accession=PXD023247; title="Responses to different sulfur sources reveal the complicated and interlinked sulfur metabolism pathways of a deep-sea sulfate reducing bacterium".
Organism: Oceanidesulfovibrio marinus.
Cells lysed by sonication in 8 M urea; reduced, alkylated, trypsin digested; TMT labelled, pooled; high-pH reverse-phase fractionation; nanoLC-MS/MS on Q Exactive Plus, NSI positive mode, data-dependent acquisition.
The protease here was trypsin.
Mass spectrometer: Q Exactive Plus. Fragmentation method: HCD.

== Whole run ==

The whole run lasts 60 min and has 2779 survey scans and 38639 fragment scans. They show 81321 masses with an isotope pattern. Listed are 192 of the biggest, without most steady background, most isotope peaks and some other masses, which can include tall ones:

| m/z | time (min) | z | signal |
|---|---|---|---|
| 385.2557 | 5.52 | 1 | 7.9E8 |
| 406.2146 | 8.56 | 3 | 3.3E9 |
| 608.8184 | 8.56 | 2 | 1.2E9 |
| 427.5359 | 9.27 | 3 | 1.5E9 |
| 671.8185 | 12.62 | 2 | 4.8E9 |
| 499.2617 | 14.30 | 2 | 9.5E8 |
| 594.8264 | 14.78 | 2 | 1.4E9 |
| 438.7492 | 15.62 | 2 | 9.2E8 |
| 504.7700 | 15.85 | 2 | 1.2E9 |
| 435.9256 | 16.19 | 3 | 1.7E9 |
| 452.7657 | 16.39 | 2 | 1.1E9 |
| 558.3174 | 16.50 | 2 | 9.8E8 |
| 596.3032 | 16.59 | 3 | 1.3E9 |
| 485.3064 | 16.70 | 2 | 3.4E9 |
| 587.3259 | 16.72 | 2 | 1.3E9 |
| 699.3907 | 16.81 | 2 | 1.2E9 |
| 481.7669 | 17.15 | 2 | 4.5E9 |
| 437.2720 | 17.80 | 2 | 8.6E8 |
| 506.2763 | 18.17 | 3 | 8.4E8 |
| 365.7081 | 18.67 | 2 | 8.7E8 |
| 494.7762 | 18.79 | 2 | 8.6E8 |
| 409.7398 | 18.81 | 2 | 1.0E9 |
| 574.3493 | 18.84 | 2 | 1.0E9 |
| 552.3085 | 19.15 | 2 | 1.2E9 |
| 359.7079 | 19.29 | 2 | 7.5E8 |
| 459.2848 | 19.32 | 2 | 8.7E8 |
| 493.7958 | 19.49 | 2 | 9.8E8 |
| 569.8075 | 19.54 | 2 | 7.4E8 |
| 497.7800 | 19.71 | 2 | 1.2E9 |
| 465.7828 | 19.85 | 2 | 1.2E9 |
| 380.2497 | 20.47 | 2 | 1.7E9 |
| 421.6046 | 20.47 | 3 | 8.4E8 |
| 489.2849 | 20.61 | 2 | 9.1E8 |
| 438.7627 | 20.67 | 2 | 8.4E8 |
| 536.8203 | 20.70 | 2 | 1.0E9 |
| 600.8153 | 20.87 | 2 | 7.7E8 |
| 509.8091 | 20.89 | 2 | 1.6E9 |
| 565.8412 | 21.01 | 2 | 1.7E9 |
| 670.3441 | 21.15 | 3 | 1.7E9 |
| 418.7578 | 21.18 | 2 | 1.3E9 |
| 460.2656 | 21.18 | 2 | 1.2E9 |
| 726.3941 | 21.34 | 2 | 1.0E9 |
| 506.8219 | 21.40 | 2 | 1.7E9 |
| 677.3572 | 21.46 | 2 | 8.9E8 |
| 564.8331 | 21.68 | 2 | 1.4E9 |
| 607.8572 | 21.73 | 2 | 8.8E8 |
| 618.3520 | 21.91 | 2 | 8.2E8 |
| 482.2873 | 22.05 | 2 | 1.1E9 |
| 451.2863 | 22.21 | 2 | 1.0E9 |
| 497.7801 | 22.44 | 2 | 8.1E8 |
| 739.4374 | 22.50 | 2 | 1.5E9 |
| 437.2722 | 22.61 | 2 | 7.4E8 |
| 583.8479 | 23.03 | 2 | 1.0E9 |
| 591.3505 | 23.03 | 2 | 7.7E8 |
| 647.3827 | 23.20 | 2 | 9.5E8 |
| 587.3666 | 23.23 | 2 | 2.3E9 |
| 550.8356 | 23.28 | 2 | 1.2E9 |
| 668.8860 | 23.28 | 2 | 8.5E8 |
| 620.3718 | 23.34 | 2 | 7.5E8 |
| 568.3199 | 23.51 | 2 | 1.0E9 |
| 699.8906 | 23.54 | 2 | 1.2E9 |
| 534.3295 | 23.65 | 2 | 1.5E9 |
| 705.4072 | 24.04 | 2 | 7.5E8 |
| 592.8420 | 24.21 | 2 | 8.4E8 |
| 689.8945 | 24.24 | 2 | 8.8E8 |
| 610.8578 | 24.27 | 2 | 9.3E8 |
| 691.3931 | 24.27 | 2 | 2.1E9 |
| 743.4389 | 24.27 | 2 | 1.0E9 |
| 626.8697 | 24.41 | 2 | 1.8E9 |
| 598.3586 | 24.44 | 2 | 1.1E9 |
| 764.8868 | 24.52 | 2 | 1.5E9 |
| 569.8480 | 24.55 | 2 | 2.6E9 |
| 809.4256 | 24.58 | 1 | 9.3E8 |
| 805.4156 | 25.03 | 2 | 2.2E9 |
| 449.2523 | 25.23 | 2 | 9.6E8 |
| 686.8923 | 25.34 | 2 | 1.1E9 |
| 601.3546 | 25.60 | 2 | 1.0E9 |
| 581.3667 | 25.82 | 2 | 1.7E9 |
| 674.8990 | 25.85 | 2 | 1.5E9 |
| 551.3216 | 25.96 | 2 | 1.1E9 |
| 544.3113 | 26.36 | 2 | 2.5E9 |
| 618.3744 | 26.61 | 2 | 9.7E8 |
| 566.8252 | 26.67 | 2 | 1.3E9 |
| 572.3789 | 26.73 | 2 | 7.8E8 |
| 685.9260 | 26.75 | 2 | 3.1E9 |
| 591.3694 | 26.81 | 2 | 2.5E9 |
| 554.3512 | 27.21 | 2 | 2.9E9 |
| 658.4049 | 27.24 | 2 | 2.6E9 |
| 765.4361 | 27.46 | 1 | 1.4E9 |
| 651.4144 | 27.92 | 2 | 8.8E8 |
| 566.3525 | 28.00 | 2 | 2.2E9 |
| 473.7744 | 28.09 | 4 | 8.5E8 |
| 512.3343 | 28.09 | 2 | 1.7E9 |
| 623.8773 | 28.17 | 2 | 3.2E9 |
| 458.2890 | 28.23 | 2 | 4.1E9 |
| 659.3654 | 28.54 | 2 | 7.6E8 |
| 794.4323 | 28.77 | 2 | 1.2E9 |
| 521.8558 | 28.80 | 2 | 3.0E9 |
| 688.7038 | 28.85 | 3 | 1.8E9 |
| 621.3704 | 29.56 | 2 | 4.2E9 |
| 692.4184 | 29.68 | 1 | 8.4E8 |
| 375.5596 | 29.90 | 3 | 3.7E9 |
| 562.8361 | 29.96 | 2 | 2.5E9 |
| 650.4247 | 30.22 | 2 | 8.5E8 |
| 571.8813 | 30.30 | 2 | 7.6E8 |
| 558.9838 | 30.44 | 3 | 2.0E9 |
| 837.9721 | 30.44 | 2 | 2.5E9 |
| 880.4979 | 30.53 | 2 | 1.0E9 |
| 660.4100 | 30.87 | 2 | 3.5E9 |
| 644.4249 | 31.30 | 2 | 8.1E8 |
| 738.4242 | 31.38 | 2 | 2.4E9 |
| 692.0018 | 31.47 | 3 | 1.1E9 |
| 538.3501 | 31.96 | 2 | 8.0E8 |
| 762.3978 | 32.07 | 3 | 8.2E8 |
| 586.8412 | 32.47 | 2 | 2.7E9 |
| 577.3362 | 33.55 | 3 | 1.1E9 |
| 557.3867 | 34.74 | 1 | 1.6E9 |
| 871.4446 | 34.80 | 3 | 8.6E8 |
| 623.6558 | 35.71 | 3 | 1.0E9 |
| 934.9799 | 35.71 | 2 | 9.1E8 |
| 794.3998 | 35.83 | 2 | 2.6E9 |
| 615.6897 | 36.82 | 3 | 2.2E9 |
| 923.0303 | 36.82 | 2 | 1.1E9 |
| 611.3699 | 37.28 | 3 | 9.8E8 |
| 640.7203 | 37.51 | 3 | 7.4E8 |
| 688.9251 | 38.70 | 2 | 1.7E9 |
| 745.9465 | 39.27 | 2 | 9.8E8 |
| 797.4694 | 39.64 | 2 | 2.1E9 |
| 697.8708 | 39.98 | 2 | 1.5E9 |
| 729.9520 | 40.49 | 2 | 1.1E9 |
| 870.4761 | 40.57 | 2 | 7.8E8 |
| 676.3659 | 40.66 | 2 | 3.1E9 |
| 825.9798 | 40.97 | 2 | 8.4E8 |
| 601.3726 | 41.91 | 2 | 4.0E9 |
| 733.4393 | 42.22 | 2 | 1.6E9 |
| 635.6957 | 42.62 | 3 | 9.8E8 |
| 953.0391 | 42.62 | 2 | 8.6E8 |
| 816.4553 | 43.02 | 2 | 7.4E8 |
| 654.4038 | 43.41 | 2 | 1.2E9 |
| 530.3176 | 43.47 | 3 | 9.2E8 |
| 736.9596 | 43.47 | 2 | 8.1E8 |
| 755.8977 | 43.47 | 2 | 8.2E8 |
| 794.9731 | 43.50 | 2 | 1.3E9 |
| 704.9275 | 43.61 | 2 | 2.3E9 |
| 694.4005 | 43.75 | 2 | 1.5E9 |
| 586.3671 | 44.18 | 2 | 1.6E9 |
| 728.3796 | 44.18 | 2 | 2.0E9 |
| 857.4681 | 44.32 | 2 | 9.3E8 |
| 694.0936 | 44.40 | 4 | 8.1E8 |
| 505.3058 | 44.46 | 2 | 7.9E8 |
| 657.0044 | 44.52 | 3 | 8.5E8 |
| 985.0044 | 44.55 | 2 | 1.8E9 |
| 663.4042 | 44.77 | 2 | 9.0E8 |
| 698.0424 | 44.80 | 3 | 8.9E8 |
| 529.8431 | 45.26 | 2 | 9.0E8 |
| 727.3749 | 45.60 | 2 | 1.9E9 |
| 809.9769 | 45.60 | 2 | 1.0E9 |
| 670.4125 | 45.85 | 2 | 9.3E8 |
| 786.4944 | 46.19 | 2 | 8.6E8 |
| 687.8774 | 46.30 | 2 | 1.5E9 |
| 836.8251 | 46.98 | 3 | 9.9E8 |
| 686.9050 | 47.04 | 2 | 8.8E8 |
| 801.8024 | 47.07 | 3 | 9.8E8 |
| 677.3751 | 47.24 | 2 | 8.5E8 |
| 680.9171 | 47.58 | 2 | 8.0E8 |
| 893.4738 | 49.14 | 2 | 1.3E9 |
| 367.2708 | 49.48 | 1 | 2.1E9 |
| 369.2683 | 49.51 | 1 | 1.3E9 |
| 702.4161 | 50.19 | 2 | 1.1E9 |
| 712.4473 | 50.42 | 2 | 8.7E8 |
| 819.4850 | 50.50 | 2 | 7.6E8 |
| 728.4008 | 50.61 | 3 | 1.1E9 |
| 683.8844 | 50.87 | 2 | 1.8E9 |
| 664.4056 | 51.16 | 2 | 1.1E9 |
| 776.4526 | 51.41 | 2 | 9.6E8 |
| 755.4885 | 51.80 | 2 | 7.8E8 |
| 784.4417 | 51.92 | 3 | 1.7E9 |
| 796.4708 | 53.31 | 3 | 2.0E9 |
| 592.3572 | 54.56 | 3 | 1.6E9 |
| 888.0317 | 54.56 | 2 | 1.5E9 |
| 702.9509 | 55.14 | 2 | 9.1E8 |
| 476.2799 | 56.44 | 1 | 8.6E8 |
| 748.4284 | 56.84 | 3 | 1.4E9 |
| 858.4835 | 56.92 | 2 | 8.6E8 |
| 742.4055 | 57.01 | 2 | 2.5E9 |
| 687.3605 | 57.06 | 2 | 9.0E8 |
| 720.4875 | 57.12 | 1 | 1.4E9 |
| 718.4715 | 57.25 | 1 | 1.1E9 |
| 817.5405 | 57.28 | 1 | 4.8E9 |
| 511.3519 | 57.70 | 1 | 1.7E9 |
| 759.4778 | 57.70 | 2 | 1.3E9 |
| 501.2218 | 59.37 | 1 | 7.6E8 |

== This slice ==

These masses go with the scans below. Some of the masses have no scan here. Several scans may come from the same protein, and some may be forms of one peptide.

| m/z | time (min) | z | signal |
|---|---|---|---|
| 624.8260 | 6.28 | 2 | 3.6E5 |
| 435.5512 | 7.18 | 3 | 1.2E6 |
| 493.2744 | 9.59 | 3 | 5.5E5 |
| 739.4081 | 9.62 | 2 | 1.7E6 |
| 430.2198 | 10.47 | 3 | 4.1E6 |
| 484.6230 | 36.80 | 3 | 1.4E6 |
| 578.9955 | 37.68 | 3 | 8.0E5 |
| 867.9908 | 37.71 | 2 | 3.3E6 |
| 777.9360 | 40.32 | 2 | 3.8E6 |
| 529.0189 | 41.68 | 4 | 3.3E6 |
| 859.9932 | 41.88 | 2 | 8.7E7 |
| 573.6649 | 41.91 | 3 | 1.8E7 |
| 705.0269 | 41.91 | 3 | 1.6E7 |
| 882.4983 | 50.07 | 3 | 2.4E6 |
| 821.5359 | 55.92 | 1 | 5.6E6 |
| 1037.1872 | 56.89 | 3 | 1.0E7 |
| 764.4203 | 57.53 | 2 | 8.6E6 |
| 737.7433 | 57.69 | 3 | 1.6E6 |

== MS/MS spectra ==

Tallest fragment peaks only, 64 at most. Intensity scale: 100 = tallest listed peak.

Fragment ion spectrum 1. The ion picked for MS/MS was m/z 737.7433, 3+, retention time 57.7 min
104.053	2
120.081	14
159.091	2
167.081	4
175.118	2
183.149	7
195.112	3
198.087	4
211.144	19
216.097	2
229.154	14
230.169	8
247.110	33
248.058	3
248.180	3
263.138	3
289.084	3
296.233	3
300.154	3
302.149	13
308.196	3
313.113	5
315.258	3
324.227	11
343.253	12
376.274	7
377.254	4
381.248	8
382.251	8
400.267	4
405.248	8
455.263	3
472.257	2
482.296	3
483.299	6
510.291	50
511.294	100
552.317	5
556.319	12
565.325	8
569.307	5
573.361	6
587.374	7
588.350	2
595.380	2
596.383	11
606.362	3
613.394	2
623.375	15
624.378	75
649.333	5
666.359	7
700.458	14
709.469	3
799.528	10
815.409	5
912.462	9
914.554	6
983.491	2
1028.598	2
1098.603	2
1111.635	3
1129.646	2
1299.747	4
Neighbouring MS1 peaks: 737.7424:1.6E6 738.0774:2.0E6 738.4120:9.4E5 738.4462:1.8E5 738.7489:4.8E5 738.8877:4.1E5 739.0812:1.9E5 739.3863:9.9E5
Sequence: [TMT6plex]-IPFIVDNTVAPPPIFNPM, confident
Annotation:
104.053 imm. M
120.081 imm. F
230.169 intact tag
247.110 y2
308.196 PPI internal
315.258 a1
343.253 b1
405.248 PPPI internal
455.263 PPIF internal
472.257 PIFN internal
552.317 PPPIF internal
569.307 PPIFN internal
587.374 b3
666.359 PPPIFN internal
700.458 b4
799.528 b5
815.409 y7
912.462 y8
914.554 b6
983.491 y9
1028.598 b7
1111.635 b8-H2O
1129.646 b8
1299.747 b10

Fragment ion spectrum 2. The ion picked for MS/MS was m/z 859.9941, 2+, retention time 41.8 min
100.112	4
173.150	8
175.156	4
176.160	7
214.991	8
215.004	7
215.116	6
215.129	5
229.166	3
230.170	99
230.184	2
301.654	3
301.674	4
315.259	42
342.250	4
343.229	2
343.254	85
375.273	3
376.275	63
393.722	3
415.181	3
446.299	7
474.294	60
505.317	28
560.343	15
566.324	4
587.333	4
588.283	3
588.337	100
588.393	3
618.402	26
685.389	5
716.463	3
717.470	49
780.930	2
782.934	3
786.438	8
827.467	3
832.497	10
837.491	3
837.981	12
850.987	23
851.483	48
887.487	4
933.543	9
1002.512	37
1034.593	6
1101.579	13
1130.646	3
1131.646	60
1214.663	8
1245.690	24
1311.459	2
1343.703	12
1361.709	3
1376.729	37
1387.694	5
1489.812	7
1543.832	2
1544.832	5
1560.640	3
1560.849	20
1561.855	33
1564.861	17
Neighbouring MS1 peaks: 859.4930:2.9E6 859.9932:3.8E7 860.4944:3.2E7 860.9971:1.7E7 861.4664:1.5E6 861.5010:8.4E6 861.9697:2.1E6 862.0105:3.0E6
Sequence: [TMT6plex]-IMNPTTDVLEK[TMT6plex], confident
Annotation:
230.170 intact tag
315.259 a1
343.254 b1
376.275 y1
415.181 PTTD internal
446.299 a2
474.294 b2
505.317 y2
560.343 a3
566.324 y8 2+
588.337 b3
618.402 y3
685.389 b4
717.470 y4
786.438 b5
832.497 y5
850.987 p-H2O 2+
851.483 p-NH3 2+
887.487 b6
933.543 y6
1002.512 b7
1034.593 y7
1101.579 b8
1131.646 y8
1214.663 b9
1245.690 y9
1343.703 b10
1376.729 y10

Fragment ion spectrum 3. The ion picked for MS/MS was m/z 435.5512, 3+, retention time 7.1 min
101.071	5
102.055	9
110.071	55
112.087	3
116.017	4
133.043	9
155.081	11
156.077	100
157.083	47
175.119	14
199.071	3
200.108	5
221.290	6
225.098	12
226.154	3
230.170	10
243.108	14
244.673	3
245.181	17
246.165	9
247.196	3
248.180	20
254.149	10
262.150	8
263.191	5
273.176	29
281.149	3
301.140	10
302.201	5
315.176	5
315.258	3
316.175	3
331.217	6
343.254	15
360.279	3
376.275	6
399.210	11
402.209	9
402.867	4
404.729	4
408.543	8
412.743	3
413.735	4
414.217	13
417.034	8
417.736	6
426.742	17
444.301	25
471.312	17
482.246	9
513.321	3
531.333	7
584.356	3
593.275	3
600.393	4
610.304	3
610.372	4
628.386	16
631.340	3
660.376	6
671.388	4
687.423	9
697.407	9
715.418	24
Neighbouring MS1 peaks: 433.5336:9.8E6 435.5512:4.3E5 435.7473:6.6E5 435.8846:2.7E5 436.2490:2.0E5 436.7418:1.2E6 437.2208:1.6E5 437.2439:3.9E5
Sequence: [TMT6plex]-LQC[Carbamidomethyl]QM[Oxidation]HSR, confident
Annotation:
101.071 imm. Q
110.071 imm. H
112.087 imm. R-NH3
133.043 imm. C(cam)
175.119 y1
200.108 y3 2+
230.170 intact tag
262.150 y2
315.258 a1
343.254 b1
399.210 y3
414.217 p-CH4SO 3+
471.312 b2
482.246 y4-CH4SO
610.304 y5-CH4SO
631.340 b3

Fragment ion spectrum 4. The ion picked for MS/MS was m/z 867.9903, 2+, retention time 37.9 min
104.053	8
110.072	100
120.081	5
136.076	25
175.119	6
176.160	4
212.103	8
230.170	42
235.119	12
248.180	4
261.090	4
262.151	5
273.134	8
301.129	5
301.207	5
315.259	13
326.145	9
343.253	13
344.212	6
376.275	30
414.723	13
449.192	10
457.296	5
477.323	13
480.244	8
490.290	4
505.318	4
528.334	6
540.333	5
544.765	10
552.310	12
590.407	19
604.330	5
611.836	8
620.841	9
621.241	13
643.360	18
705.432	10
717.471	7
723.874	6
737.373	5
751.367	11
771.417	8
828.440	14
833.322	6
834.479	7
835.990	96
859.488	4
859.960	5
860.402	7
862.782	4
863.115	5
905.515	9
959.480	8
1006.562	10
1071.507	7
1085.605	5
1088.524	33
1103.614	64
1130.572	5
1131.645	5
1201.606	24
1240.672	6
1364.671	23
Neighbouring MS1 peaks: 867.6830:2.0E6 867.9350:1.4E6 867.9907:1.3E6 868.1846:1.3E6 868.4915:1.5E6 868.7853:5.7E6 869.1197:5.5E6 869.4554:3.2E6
Relative to scan 2, the neutral mass is about 15.99 Da heavier. Shared peaks include that scan's b1, y1, y2, y4 and y8. Shifted by that mass: scan 2's b2 to 490.290, b3 to 604.330.
Sequence: [TMT6plex]-IM[Oxidation]NPTTDVLEK[TMT6plex], fairly confident
Annotation:
104.053 imm. M
230.170 intact tag
315.259 a1
343.253 b1
376.275 y1
490.290 b2
505.318 y2
540.333 b3-CH4SO
604.330 b3
717.471 y4
835.990 p-CH4SO 2+
1131.645 y8
Probably co-isolated: [TMT6plex]-NLADQGMEIYHPTAEDLTK[TMT6plex], 3+, precursor 868.79. Ions: b2 457.296, y2 477.323, b3 528.334, y3 590.407, b4 643.360, y4 705.432, b5 771.417, b6 828.440, y5 834.479, y6 905.515, b7 959.480, y7 1006.562, b8 1088.524, y8 1103.614, b9 1201.606, y9 1240.672, b10 1364.671

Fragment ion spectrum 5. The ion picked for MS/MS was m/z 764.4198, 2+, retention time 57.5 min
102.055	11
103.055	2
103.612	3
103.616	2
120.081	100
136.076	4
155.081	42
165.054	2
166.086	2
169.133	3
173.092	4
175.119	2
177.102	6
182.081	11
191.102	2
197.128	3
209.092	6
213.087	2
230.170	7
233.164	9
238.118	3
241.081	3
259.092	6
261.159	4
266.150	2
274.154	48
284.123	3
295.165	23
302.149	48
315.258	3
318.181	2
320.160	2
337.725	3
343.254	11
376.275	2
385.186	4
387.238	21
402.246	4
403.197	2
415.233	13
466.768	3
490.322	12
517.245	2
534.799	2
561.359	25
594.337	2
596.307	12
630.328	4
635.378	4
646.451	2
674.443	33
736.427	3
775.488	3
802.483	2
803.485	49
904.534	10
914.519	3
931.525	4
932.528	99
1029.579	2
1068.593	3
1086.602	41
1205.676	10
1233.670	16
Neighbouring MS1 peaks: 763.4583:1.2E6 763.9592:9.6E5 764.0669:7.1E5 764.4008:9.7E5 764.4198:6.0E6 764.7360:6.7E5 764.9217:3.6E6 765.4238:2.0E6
Sequence: [TMT6plex]-LFALEEPGFIY, confident
Annotation:
102.055 imm. E
120.081 imm. F
136.076 imm. Y
155.081 PG internal
182.081 y1
230.170 intact tag
233.164 FI-CO internal
241.081 EE-H2O internal
259.092 EE internal
261.159 FI internal
284.123 EPG internal
295.165 y2
302.149 PGF internal
315.258 a1
318.181 GFI internal
343.254 b1
415.233 PGFI internal
490.322 b2
561.359 b3
596.307 y5
646.451 a4
674.443 b4
775.488 a5
803.485 b5
904.534 a6
914.519 b6-H2O
932.528 b6
1029.579 b7
1068.593 b8-H2O
1086.602 b8
1205.676 a9
1233.670 b9

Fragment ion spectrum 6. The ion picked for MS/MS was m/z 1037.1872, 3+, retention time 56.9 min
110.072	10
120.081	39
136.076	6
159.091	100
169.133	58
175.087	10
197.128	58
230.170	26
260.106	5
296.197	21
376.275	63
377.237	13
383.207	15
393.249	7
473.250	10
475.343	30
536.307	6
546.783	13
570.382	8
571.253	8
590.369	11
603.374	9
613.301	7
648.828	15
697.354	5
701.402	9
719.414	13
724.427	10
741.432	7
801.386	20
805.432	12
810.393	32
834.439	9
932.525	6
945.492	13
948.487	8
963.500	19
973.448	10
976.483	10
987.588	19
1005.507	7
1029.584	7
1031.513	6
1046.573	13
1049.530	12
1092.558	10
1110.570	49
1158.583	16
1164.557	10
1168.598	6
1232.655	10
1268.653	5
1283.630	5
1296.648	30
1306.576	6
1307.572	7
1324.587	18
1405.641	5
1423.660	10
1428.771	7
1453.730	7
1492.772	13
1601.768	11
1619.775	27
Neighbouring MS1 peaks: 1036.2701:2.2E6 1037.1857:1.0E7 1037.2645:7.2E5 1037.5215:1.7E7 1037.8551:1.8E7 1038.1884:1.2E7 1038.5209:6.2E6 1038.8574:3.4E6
Sequence: [TMT6plex]-FPEITEPDPTYHGIDFWDALC[Carbamidomethyl]K[TMT6plex], fairly confident
Annotation:
110.072 imm. H
120.081 imm. F
136.076 imm. Y
159.091 imm. W
230.170 intact tag
376.275 y1
377.237 b1
536.307 y2
976.483 y14 2+
1031.513 p-NH3 3+
1158.583 b8
1168.598 y7
1283.630 y8
1453.730 y10

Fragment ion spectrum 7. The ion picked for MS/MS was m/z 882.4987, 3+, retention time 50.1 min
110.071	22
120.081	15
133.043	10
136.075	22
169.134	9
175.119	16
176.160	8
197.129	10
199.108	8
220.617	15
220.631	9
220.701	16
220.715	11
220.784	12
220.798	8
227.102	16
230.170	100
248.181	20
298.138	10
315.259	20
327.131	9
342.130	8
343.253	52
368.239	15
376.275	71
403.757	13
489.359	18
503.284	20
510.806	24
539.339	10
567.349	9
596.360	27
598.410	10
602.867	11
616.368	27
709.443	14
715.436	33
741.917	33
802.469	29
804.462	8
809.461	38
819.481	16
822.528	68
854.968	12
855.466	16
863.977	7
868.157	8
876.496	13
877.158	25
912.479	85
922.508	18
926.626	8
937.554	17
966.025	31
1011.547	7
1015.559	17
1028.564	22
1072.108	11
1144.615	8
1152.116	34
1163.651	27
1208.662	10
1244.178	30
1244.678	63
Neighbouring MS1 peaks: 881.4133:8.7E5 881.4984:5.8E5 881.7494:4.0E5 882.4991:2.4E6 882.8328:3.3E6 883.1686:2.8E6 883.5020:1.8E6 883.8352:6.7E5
Sequence: [TMT6plex]-LC[Carbamidomethyl]LVSPELQGRPEDILGYK[TMT6plex], confident
Annotation:
133.043 imm. C(cam)
136.075 imm. Y
199.108 PE-CO internal
227.102 PE internal
230.170 intact tag
315.259 a1
342.130 PED internal
343.253 b1
376.275 y1
503.284 b2
539.339 y2
596.360 y3
616.368 b3
709.443 y4
715.436 b4
741.917 b11 2+
802.469 b5
809.461 y12 2+
822.528 y5
854.968 b13 2+
855.466 b13 2+ M+1
876.496 p-H2O 3+
912.479 b14 2+
922.508 y14 2+
937.554 y6
966.025 y15 2+
1015.559 y16 2+
1028.564 b7
1072.108 y17 2+
1152.116 y18 2+
1163.651 y8

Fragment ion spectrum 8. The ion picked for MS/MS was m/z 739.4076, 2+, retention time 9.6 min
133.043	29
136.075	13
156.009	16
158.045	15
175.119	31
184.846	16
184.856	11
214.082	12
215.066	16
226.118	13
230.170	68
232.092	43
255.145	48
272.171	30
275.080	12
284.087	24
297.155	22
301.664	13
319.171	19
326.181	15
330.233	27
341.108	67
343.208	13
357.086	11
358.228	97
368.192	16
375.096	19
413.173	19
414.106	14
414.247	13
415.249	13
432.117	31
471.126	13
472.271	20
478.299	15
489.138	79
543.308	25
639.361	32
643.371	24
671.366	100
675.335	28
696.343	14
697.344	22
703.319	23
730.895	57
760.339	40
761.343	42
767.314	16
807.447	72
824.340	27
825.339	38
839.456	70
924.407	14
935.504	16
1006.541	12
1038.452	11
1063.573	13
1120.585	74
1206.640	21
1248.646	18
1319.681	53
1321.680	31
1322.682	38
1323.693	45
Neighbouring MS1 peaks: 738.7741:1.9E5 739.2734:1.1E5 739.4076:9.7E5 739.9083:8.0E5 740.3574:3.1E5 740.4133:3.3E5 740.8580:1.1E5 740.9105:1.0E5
Sequence: [TMT6plex]-QGGAQPAPQAAPR, confident
Annotation:
175.119 y1
226.118 QP internal
230.170 intact tag
255.145 y2-NH3
272.171 y2
297.155 AQP internal
326.181 y3-NH3
330.233 a1
343.208 y3
358.228 b1
368.192 AQPA internal
414.247 y4
415.249 b2
472.271 b3
543.308 b4
639.361 y6
643.371 a5
671.366 b5
730.895 p-NH3 2+
807.447 y8
839.456 b7
935.504 y9
1006.541 y10
1120.585 y12
1206.640 b11

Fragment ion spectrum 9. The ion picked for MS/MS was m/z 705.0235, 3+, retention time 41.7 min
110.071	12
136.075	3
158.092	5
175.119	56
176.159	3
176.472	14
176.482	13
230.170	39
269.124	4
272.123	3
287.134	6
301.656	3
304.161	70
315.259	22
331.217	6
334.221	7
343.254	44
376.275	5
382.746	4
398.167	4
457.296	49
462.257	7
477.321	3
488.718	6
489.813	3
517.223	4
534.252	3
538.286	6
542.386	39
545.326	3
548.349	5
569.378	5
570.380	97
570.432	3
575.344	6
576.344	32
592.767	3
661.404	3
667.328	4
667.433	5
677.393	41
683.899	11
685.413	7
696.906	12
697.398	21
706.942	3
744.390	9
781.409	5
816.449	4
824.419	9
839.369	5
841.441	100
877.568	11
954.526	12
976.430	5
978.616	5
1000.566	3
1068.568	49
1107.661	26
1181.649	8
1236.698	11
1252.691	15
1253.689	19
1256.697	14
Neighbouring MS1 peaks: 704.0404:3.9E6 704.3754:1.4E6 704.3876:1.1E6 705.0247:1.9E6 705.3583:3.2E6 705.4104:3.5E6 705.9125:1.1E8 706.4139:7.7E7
Sequence: [TMT6plex]-IVQDMIAHHC[Carbamidomethyl]ELFDR, confident
Annotation:
110.071 imm. H
158.092 y1-NH3
175.119 y1
230.170 intact tag
315.259 a1
343.254 b1
488.718 y7 2+
542.386 a3
570.380 b3
592.767 y9 2+
685.413 b4
816.449 b5
839.369 y6
976.430 y7
1000.566 b7
Probably co-isolated: [TMT6plex]-INIPPLTEER, 2+, precursor 705.91. Ions: y2 304.161, b2 457.296, y4 534.252, b4 667.433, y6 744.390, y7 841.441, b6 877.568, y8 954.526, b7 978.616, y9 1068.568, b8 1107.661, b9 1236.698

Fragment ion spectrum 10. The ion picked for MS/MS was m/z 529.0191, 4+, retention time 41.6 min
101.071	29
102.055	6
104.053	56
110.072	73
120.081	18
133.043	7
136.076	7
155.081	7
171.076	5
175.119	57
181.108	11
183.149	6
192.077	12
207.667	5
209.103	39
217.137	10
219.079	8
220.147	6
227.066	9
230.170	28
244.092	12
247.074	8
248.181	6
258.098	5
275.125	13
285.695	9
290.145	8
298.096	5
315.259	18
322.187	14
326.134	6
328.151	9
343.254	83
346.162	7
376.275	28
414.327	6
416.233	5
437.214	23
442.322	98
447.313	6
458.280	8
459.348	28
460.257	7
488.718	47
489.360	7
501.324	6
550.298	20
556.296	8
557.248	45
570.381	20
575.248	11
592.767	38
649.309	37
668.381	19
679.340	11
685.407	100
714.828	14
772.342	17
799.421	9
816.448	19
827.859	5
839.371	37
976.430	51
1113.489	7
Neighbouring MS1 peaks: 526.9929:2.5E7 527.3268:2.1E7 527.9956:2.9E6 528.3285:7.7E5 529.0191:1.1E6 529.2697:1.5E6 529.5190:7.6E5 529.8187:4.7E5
The same neutral mass as scan 9, in a different charge state and at about the same time. Shared peaks include that scan's b3, b4, b5, y1, y6, y7, y7 2+ and y9 2+.
Sequence: [TMT6plex]-IVQDMIAHHC[Carbamidomethyl]ELFDR, confident
Annotation:
101.071 imm. Q
102.055 imm. E
104.053 imm. M
110.072 imm. H
120.081 imm. F
133.043 imm. C(cam)
175.119 y1
181.108 AH-CO internal
209.103 AH internal
219.079 DM-CO internal
230.170 intact tag
244.092 QD internal
247.074 DM internal
275.125 HH internal
290.145 y2
298.096 HC[Carbamidomethyl] internal
315.259 a1
322.187 IAH internal
343.254 b1
346.162 AHH internal
414.327 a2
437.214 y3
442.322 b2
488.718 y7 2+
550.298 y4
557.248 y8 2+
570.381 b3
592.767 y9 2+
649.309 y10 2+
668.381 b4-NH3
679.340 y5
685.407 b4
714.828 y11 2+
772.342 y12 2+
799.421 b5-NH3
816.448 b5
827.859 y13-NH3 2+
839.371 y6
976.430 y7
1113.489 y8

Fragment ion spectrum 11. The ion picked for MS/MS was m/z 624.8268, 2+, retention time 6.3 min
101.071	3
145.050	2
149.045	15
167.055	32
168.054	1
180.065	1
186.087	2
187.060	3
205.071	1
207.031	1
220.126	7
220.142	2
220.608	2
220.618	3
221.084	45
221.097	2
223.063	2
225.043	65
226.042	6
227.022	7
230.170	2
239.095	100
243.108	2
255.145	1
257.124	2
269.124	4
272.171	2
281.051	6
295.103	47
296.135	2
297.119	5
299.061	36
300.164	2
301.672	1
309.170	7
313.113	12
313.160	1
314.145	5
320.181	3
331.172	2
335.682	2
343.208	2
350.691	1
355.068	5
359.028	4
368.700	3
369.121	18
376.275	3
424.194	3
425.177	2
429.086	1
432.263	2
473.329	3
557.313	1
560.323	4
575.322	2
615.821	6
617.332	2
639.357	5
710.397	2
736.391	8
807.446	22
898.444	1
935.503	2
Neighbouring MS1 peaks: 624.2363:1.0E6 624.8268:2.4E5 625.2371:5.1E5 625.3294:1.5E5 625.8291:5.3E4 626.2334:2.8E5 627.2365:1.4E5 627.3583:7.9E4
Against scan 8, the neutral mass is about 229.16 Da lighter. Recurring here: scan 8's y2, y3, y6, y8 and y9. Shifted by that mass: scan 8's b2 to 186.087, b3 to 243.108, b4 to 314.145.
Sequence: QGGAQPAPQAAPR, fairly confident
Annotation:
101.071 a1
186.087 b2
243.108 b3
255.145 y2-NH3
272.171 y2
296.135 b4-H2O
297.119 b4-NH3
314.145 b4
320.181 y6 2+
343.208 y3
424.194 b5-H2O
425.177 b5-NH3
615.821 p-H2O 2+
639.357 y6
710.397 y7
807.446 y8
935.503 y9

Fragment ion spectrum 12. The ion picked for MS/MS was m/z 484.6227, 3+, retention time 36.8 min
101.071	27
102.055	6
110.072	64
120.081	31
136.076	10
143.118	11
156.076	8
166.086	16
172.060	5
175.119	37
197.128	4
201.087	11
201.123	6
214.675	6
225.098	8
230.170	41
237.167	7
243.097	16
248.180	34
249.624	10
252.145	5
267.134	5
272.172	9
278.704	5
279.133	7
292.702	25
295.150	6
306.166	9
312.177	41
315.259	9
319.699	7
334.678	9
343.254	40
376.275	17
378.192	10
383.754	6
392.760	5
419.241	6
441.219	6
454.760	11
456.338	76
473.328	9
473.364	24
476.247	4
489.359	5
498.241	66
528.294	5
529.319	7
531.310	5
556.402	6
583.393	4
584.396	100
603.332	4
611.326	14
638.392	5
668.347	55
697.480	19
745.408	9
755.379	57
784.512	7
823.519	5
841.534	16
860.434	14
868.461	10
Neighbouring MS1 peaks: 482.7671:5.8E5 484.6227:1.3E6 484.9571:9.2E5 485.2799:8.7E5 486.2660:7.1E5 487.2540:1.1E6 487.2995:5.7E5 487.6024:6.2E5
Sequence: [TMT6plex]-IIQLSGLGEHR, confident
Annotation:
101.071 imm. Q
102.055 imm. E
110.072 imm. H
175.119 y1
201.123 LS internal
230.170 intact tag
249.624 y4 2+
295.150 y2-NH3
306.166 y5 2+
312.177 y2
315.259 a1
334.678 y6 2+
343.254 b1
378.192 y7 2+
441.219 y3
456.338 b2
498.241 y4
556.402 a3
584.396 b3
611.326 y5
668.347 y6
697.480 b4
755.379 y7
784.512 b5
823.519 b6-H2O
841.534 b6
868.461 y8

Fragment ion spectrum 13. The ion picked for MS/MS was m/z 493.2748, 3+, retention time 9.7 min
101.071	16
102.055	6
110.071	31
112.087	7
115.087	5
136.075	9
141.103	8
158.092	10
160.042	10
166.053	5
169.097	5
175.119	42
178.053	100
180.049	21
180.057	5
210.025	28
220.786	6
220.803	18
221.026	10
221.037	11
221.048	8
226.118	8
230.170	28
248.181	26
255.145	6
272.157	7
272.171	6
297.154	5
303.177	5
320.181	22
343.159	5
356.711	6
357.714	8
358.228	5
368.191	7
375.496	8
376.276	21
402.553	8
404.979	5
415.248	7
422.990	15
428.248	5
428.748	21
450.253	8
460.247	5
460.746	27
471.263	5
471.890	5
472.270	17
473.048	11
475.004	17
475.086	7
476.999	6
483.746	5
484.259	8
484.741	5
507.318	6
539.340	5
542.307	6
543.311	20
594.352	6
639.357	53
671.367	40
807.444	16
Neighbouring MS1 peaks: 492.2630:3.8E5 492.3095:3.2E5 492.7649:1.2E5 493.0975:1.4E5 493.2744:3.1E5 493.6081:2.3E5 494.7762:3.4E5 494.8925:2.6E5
Same neutral mass as scan 8, at another charge and at about the same time. Shared peaks include scan 8's b2, b3, b4, b5, y1, y2, y6 and y8.
Sequence: [TMT6plex]-QGGAQPAPQAAPR, confident
Annotation:
101.071 imm. Q
112.087 imm. R-NH3
158.092 y1-NH3
175.119 y1
230.170 intact tag
255.145 y2-NH3
272.171 y2
297.154 AQP internal
320.181 y6 2+
358.228 b1
368.191 AQPA internal
415.248 b2
472.270 b3
542.307 y5
543.311 b4
639.357 y6
671.367 b5
807.444 y8

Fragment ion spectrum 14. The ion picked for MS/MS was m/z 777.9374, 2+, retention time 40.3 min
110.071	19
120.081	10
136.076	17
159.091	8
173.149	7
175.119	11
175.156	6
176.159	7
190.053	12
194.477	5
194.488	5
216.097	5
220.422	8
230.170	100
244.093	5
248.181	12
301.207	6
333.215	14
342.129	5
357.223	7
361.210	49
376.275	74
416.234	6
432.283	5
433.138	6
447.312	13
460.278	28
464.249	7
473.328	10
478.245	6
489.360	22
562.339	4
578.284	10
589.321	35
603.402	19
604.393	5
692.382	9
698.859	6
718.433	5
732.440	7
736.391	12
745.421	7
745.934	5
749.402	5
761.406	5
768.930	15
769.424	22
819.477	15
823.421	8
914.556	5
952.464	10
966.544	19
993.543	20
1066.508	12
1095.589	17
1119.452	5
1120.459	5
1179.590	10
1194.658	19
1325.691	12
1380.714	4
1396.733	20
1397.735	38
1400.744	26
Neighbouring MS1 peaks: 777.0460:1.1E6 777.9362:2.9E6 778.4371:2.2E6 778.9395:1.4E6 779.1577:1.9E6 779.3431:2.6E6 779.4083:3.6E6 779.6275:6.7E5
Sequence: [TMT6plex]-MVEFSENLK[TMT6plex], confident
Annotation:
120.081 imm. F
216.097 EN-CO internal
230.170 intact tag
244.093 EN internal
333.215 a1
361.210 b1
376.275 y1
432.283 a2
460.278 b2
489.360 y2
589.321 b3
603.402 y3
732.440 y4
736.391 b4
768.930 p-H2O 2+
769.424 p-NH3 2+
819.477 y5
823.421 b5
952.464 b6
966.544 y6
1066.508 b7
1095.589 y7
1179.590 b8
1194.658 y8

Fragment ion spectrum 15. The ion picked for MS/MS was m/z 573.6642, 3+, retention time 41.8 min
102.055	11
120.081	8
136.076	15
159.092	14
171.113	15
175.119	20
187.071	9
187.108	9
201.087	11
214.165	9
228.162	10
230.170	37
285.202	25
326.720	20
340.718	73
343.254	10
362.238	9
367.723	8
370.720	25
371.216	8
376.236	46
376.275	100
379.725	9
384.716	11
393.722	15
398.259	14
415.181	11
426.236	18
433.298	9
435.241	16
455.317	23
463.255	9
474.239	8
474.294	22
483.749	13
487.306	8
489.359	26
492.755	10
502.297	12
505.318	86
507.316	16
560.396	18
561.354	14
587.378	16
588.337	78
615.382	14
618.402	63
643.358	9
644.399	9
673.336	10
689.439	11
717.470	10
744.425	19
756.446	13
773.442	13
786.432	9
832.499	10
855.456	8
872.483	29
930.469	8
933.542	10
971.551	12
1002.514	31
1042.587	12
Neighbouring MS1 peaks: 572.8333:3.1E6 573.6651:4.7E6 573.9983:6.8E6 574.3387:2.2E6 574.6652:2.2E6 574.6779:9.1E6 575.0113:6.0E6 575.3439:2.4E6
Same neutral mass as scan 2, at another charge and at about the same time. The peaks in common include that scan's b5, b7, y1, y2, y3, y4, y5 and y6.
Sequence: [TMT6plex]-IMNPTTDVLEK[TMT6plex], confident
Annotation:
102.055 imm. E
230.170 intact tag
343.254 b1
376.275 y1
415.181 PTTD internal
474.294 b2
487.306 y2-H2O
505.318 y2
588.337 b3
618.402 y3
717.470 y4
786.432 b5
832.499 y5
933.542 y6
1002.514 b7

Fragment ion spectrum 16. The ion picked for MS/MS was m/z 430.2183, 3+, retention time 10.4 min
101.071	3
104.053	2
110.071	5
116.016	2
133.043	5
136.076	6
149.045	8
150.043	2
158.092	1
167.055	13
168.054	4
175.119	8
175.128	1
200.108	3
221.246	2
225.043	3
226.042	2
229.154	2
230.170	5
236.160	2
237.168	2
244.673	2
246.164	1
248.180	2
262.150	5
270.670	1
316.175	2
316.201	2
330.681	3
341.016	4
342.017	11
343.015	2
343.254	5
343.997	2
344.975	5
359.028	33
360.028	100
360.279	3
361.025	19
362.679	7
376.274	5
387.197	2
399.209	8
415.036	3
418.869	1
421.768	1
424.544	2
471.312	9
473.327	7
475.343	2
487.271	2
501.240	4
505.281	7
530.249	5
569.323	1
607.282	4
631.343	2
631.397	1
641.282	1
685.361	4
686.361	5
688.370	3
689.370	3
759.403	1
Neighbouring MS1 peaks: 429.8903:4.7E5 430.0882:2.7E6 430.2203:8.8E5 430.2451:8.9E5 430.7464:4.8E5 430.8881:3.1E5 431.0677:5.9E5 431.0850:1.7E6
Relative to scan 3, this peptide measures about 16.00 Da lighter. Shared peaks include scan 3's b1, b2, b3, y1, y2, y3 and y3 2+.
Sequence: [TMT6plex]-LQC[Carbamidomethyl]QMHSR, fairly confident
Annotation:
101.071 imm. Q
104.053 imm. M
110.071 imm. H
133.043 imm. C(cam)
158.092 y1-NH3
175.119 y1
200.108 y3 2+
230.170 intact tag
262.150 y2
343.254 b1
399.209 y3
424.544 p-NH3 3+
471.312 b2
530.249 y4
631.343 b3
641.282 y5-NH3
759.403 b4

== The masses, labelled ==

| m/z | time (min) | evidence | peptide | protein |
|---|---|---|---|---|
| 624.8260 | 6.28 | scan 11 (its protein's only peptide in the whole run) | QGGAQPAPQAAPR | fliS (rests on one peptide) |
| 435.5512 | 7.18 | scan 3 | [TMT6plex]-LQC[Carbamidomethyl]QM[Oxidation]HSR | Zinc dependent phospholipase C (A0ABX6NG27) |
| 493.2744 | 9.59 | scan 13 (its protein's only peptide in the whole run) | [TMT6plex]-QGGAQPAPQAAPR | fliS (rests on one peptide) |
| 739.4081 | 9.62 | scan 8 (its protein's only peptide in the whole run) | [TMT6plex]-QGGAQPAPQAAPR | fliS (rests on one peptide) |
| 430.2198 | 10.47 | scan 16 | [TMT6plex]-LQC[Carbamidomethyl]QMHSR | Zinc dependent phospholipase C (A0ABX6NG27) |
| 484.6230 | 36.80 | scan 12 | [TMT6plex]-IIQLSGLGEHR | Glycerophosphoryl diester phosphodiesterase (A0A6P1ZHH1) |
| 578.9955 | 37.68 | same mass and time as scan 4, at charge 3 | [TMT6plex]-IM[Oxidation]NPTTDVLEK[TMT6plex] | Aminotransferase class V-fold PLP-dependent enzyme (A0ABX6N9W3) |
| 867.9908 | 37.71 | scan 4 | [TMT6plex]-IM[Oxidation]NPTTDVLEK[TMT6plex] | Aminotransferase class V-fold PLP-dependent enzyme (A0ABX6N9W3) |
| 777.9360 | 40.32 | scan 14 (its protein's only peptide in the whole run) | [TMT6plex]-MVEFSENLK[TMT6plex] | O-antigen ligase family protein (A0ABX6NM21) (rests on one peptide) |
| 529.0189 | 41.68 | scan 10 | [TMT6plex]-IVQDMIAHHC[Carbamidomethyl]ELFDR | Zinc dependent phospholipase C (A0ABX6NG27) |
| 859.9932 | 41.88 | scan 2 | [TMT6plex]-IMNPTTDVLEK[TMT6plex] | Aminotransferase class V-fold PLP-dependent enzyme (A0ABX6N9W3) |
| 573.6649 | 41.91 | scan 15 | [TMT6plex]-IMNPTTDVLEK[TMT6plex] | Aminotransferase class V-fold PLP-dependent enzyme (A0ABX6N9W3) |
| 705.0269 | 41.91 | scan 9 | [TMT6plex]-IVQDMIAHHC[Carbamidomethyl]ELFDR | Zinc dependent phospholipase C (A0ABX6NG27) |
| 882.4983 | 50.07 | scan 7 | [TMT6plex]-LC[Carbamidomethyl]LVSPELQGRPEDILGYK[TMT6plex] | Glycerophosphoryl diester phosphodiesterase (A0A6P1ZHH1) |
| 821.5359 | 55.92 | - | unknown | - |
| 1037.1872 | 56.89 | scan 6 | [TMT6plex]-FPEITEPDPTYHGIDFWDALC[Carbamidomethyl]K[TMT6plex] | Aminotransferase class V-fold PLP-dependent enzyme (A0ABX6N9W3) |
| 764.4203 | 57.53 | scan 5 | [TMT6plex]-LFALEEPGFIY | Aminotransferase class V-fold PLP-dependent enzyme (A0ABX6N9W3) |
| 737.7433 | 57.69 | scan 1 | [TMT6plex]-IPFIVDNTVAPPPIFNPM | Aminotransferase class V-fold PLP-dependent enzyme (A0ABX6N9W3) |

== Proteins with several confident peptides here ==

- Scans 1, 2, 4, 5, 6 and 15: 4 peptides of Aminotransferase class V-fold PLP-dependent enzyme (E8L03_00025, A0ABX6N9W3). These scans cover residues 45-55, 58-68, 177-194 and 234-255 of its 433 residues.
- Scans 3, 9, 10 and 16: 2 peptides of Zinc dependent phospholipase C (E8L03_11540, A0ABX6NG27). These scans cover residues 99-121 of its 368 residues.
- Scans 7 and 12: 2 peptides of Glycerophosphoryl diester phosphodiesterase (DQK91_15225, A0A6P1ZHH1). These scans cover residues 95-105 and 154-172 of its 200 residues.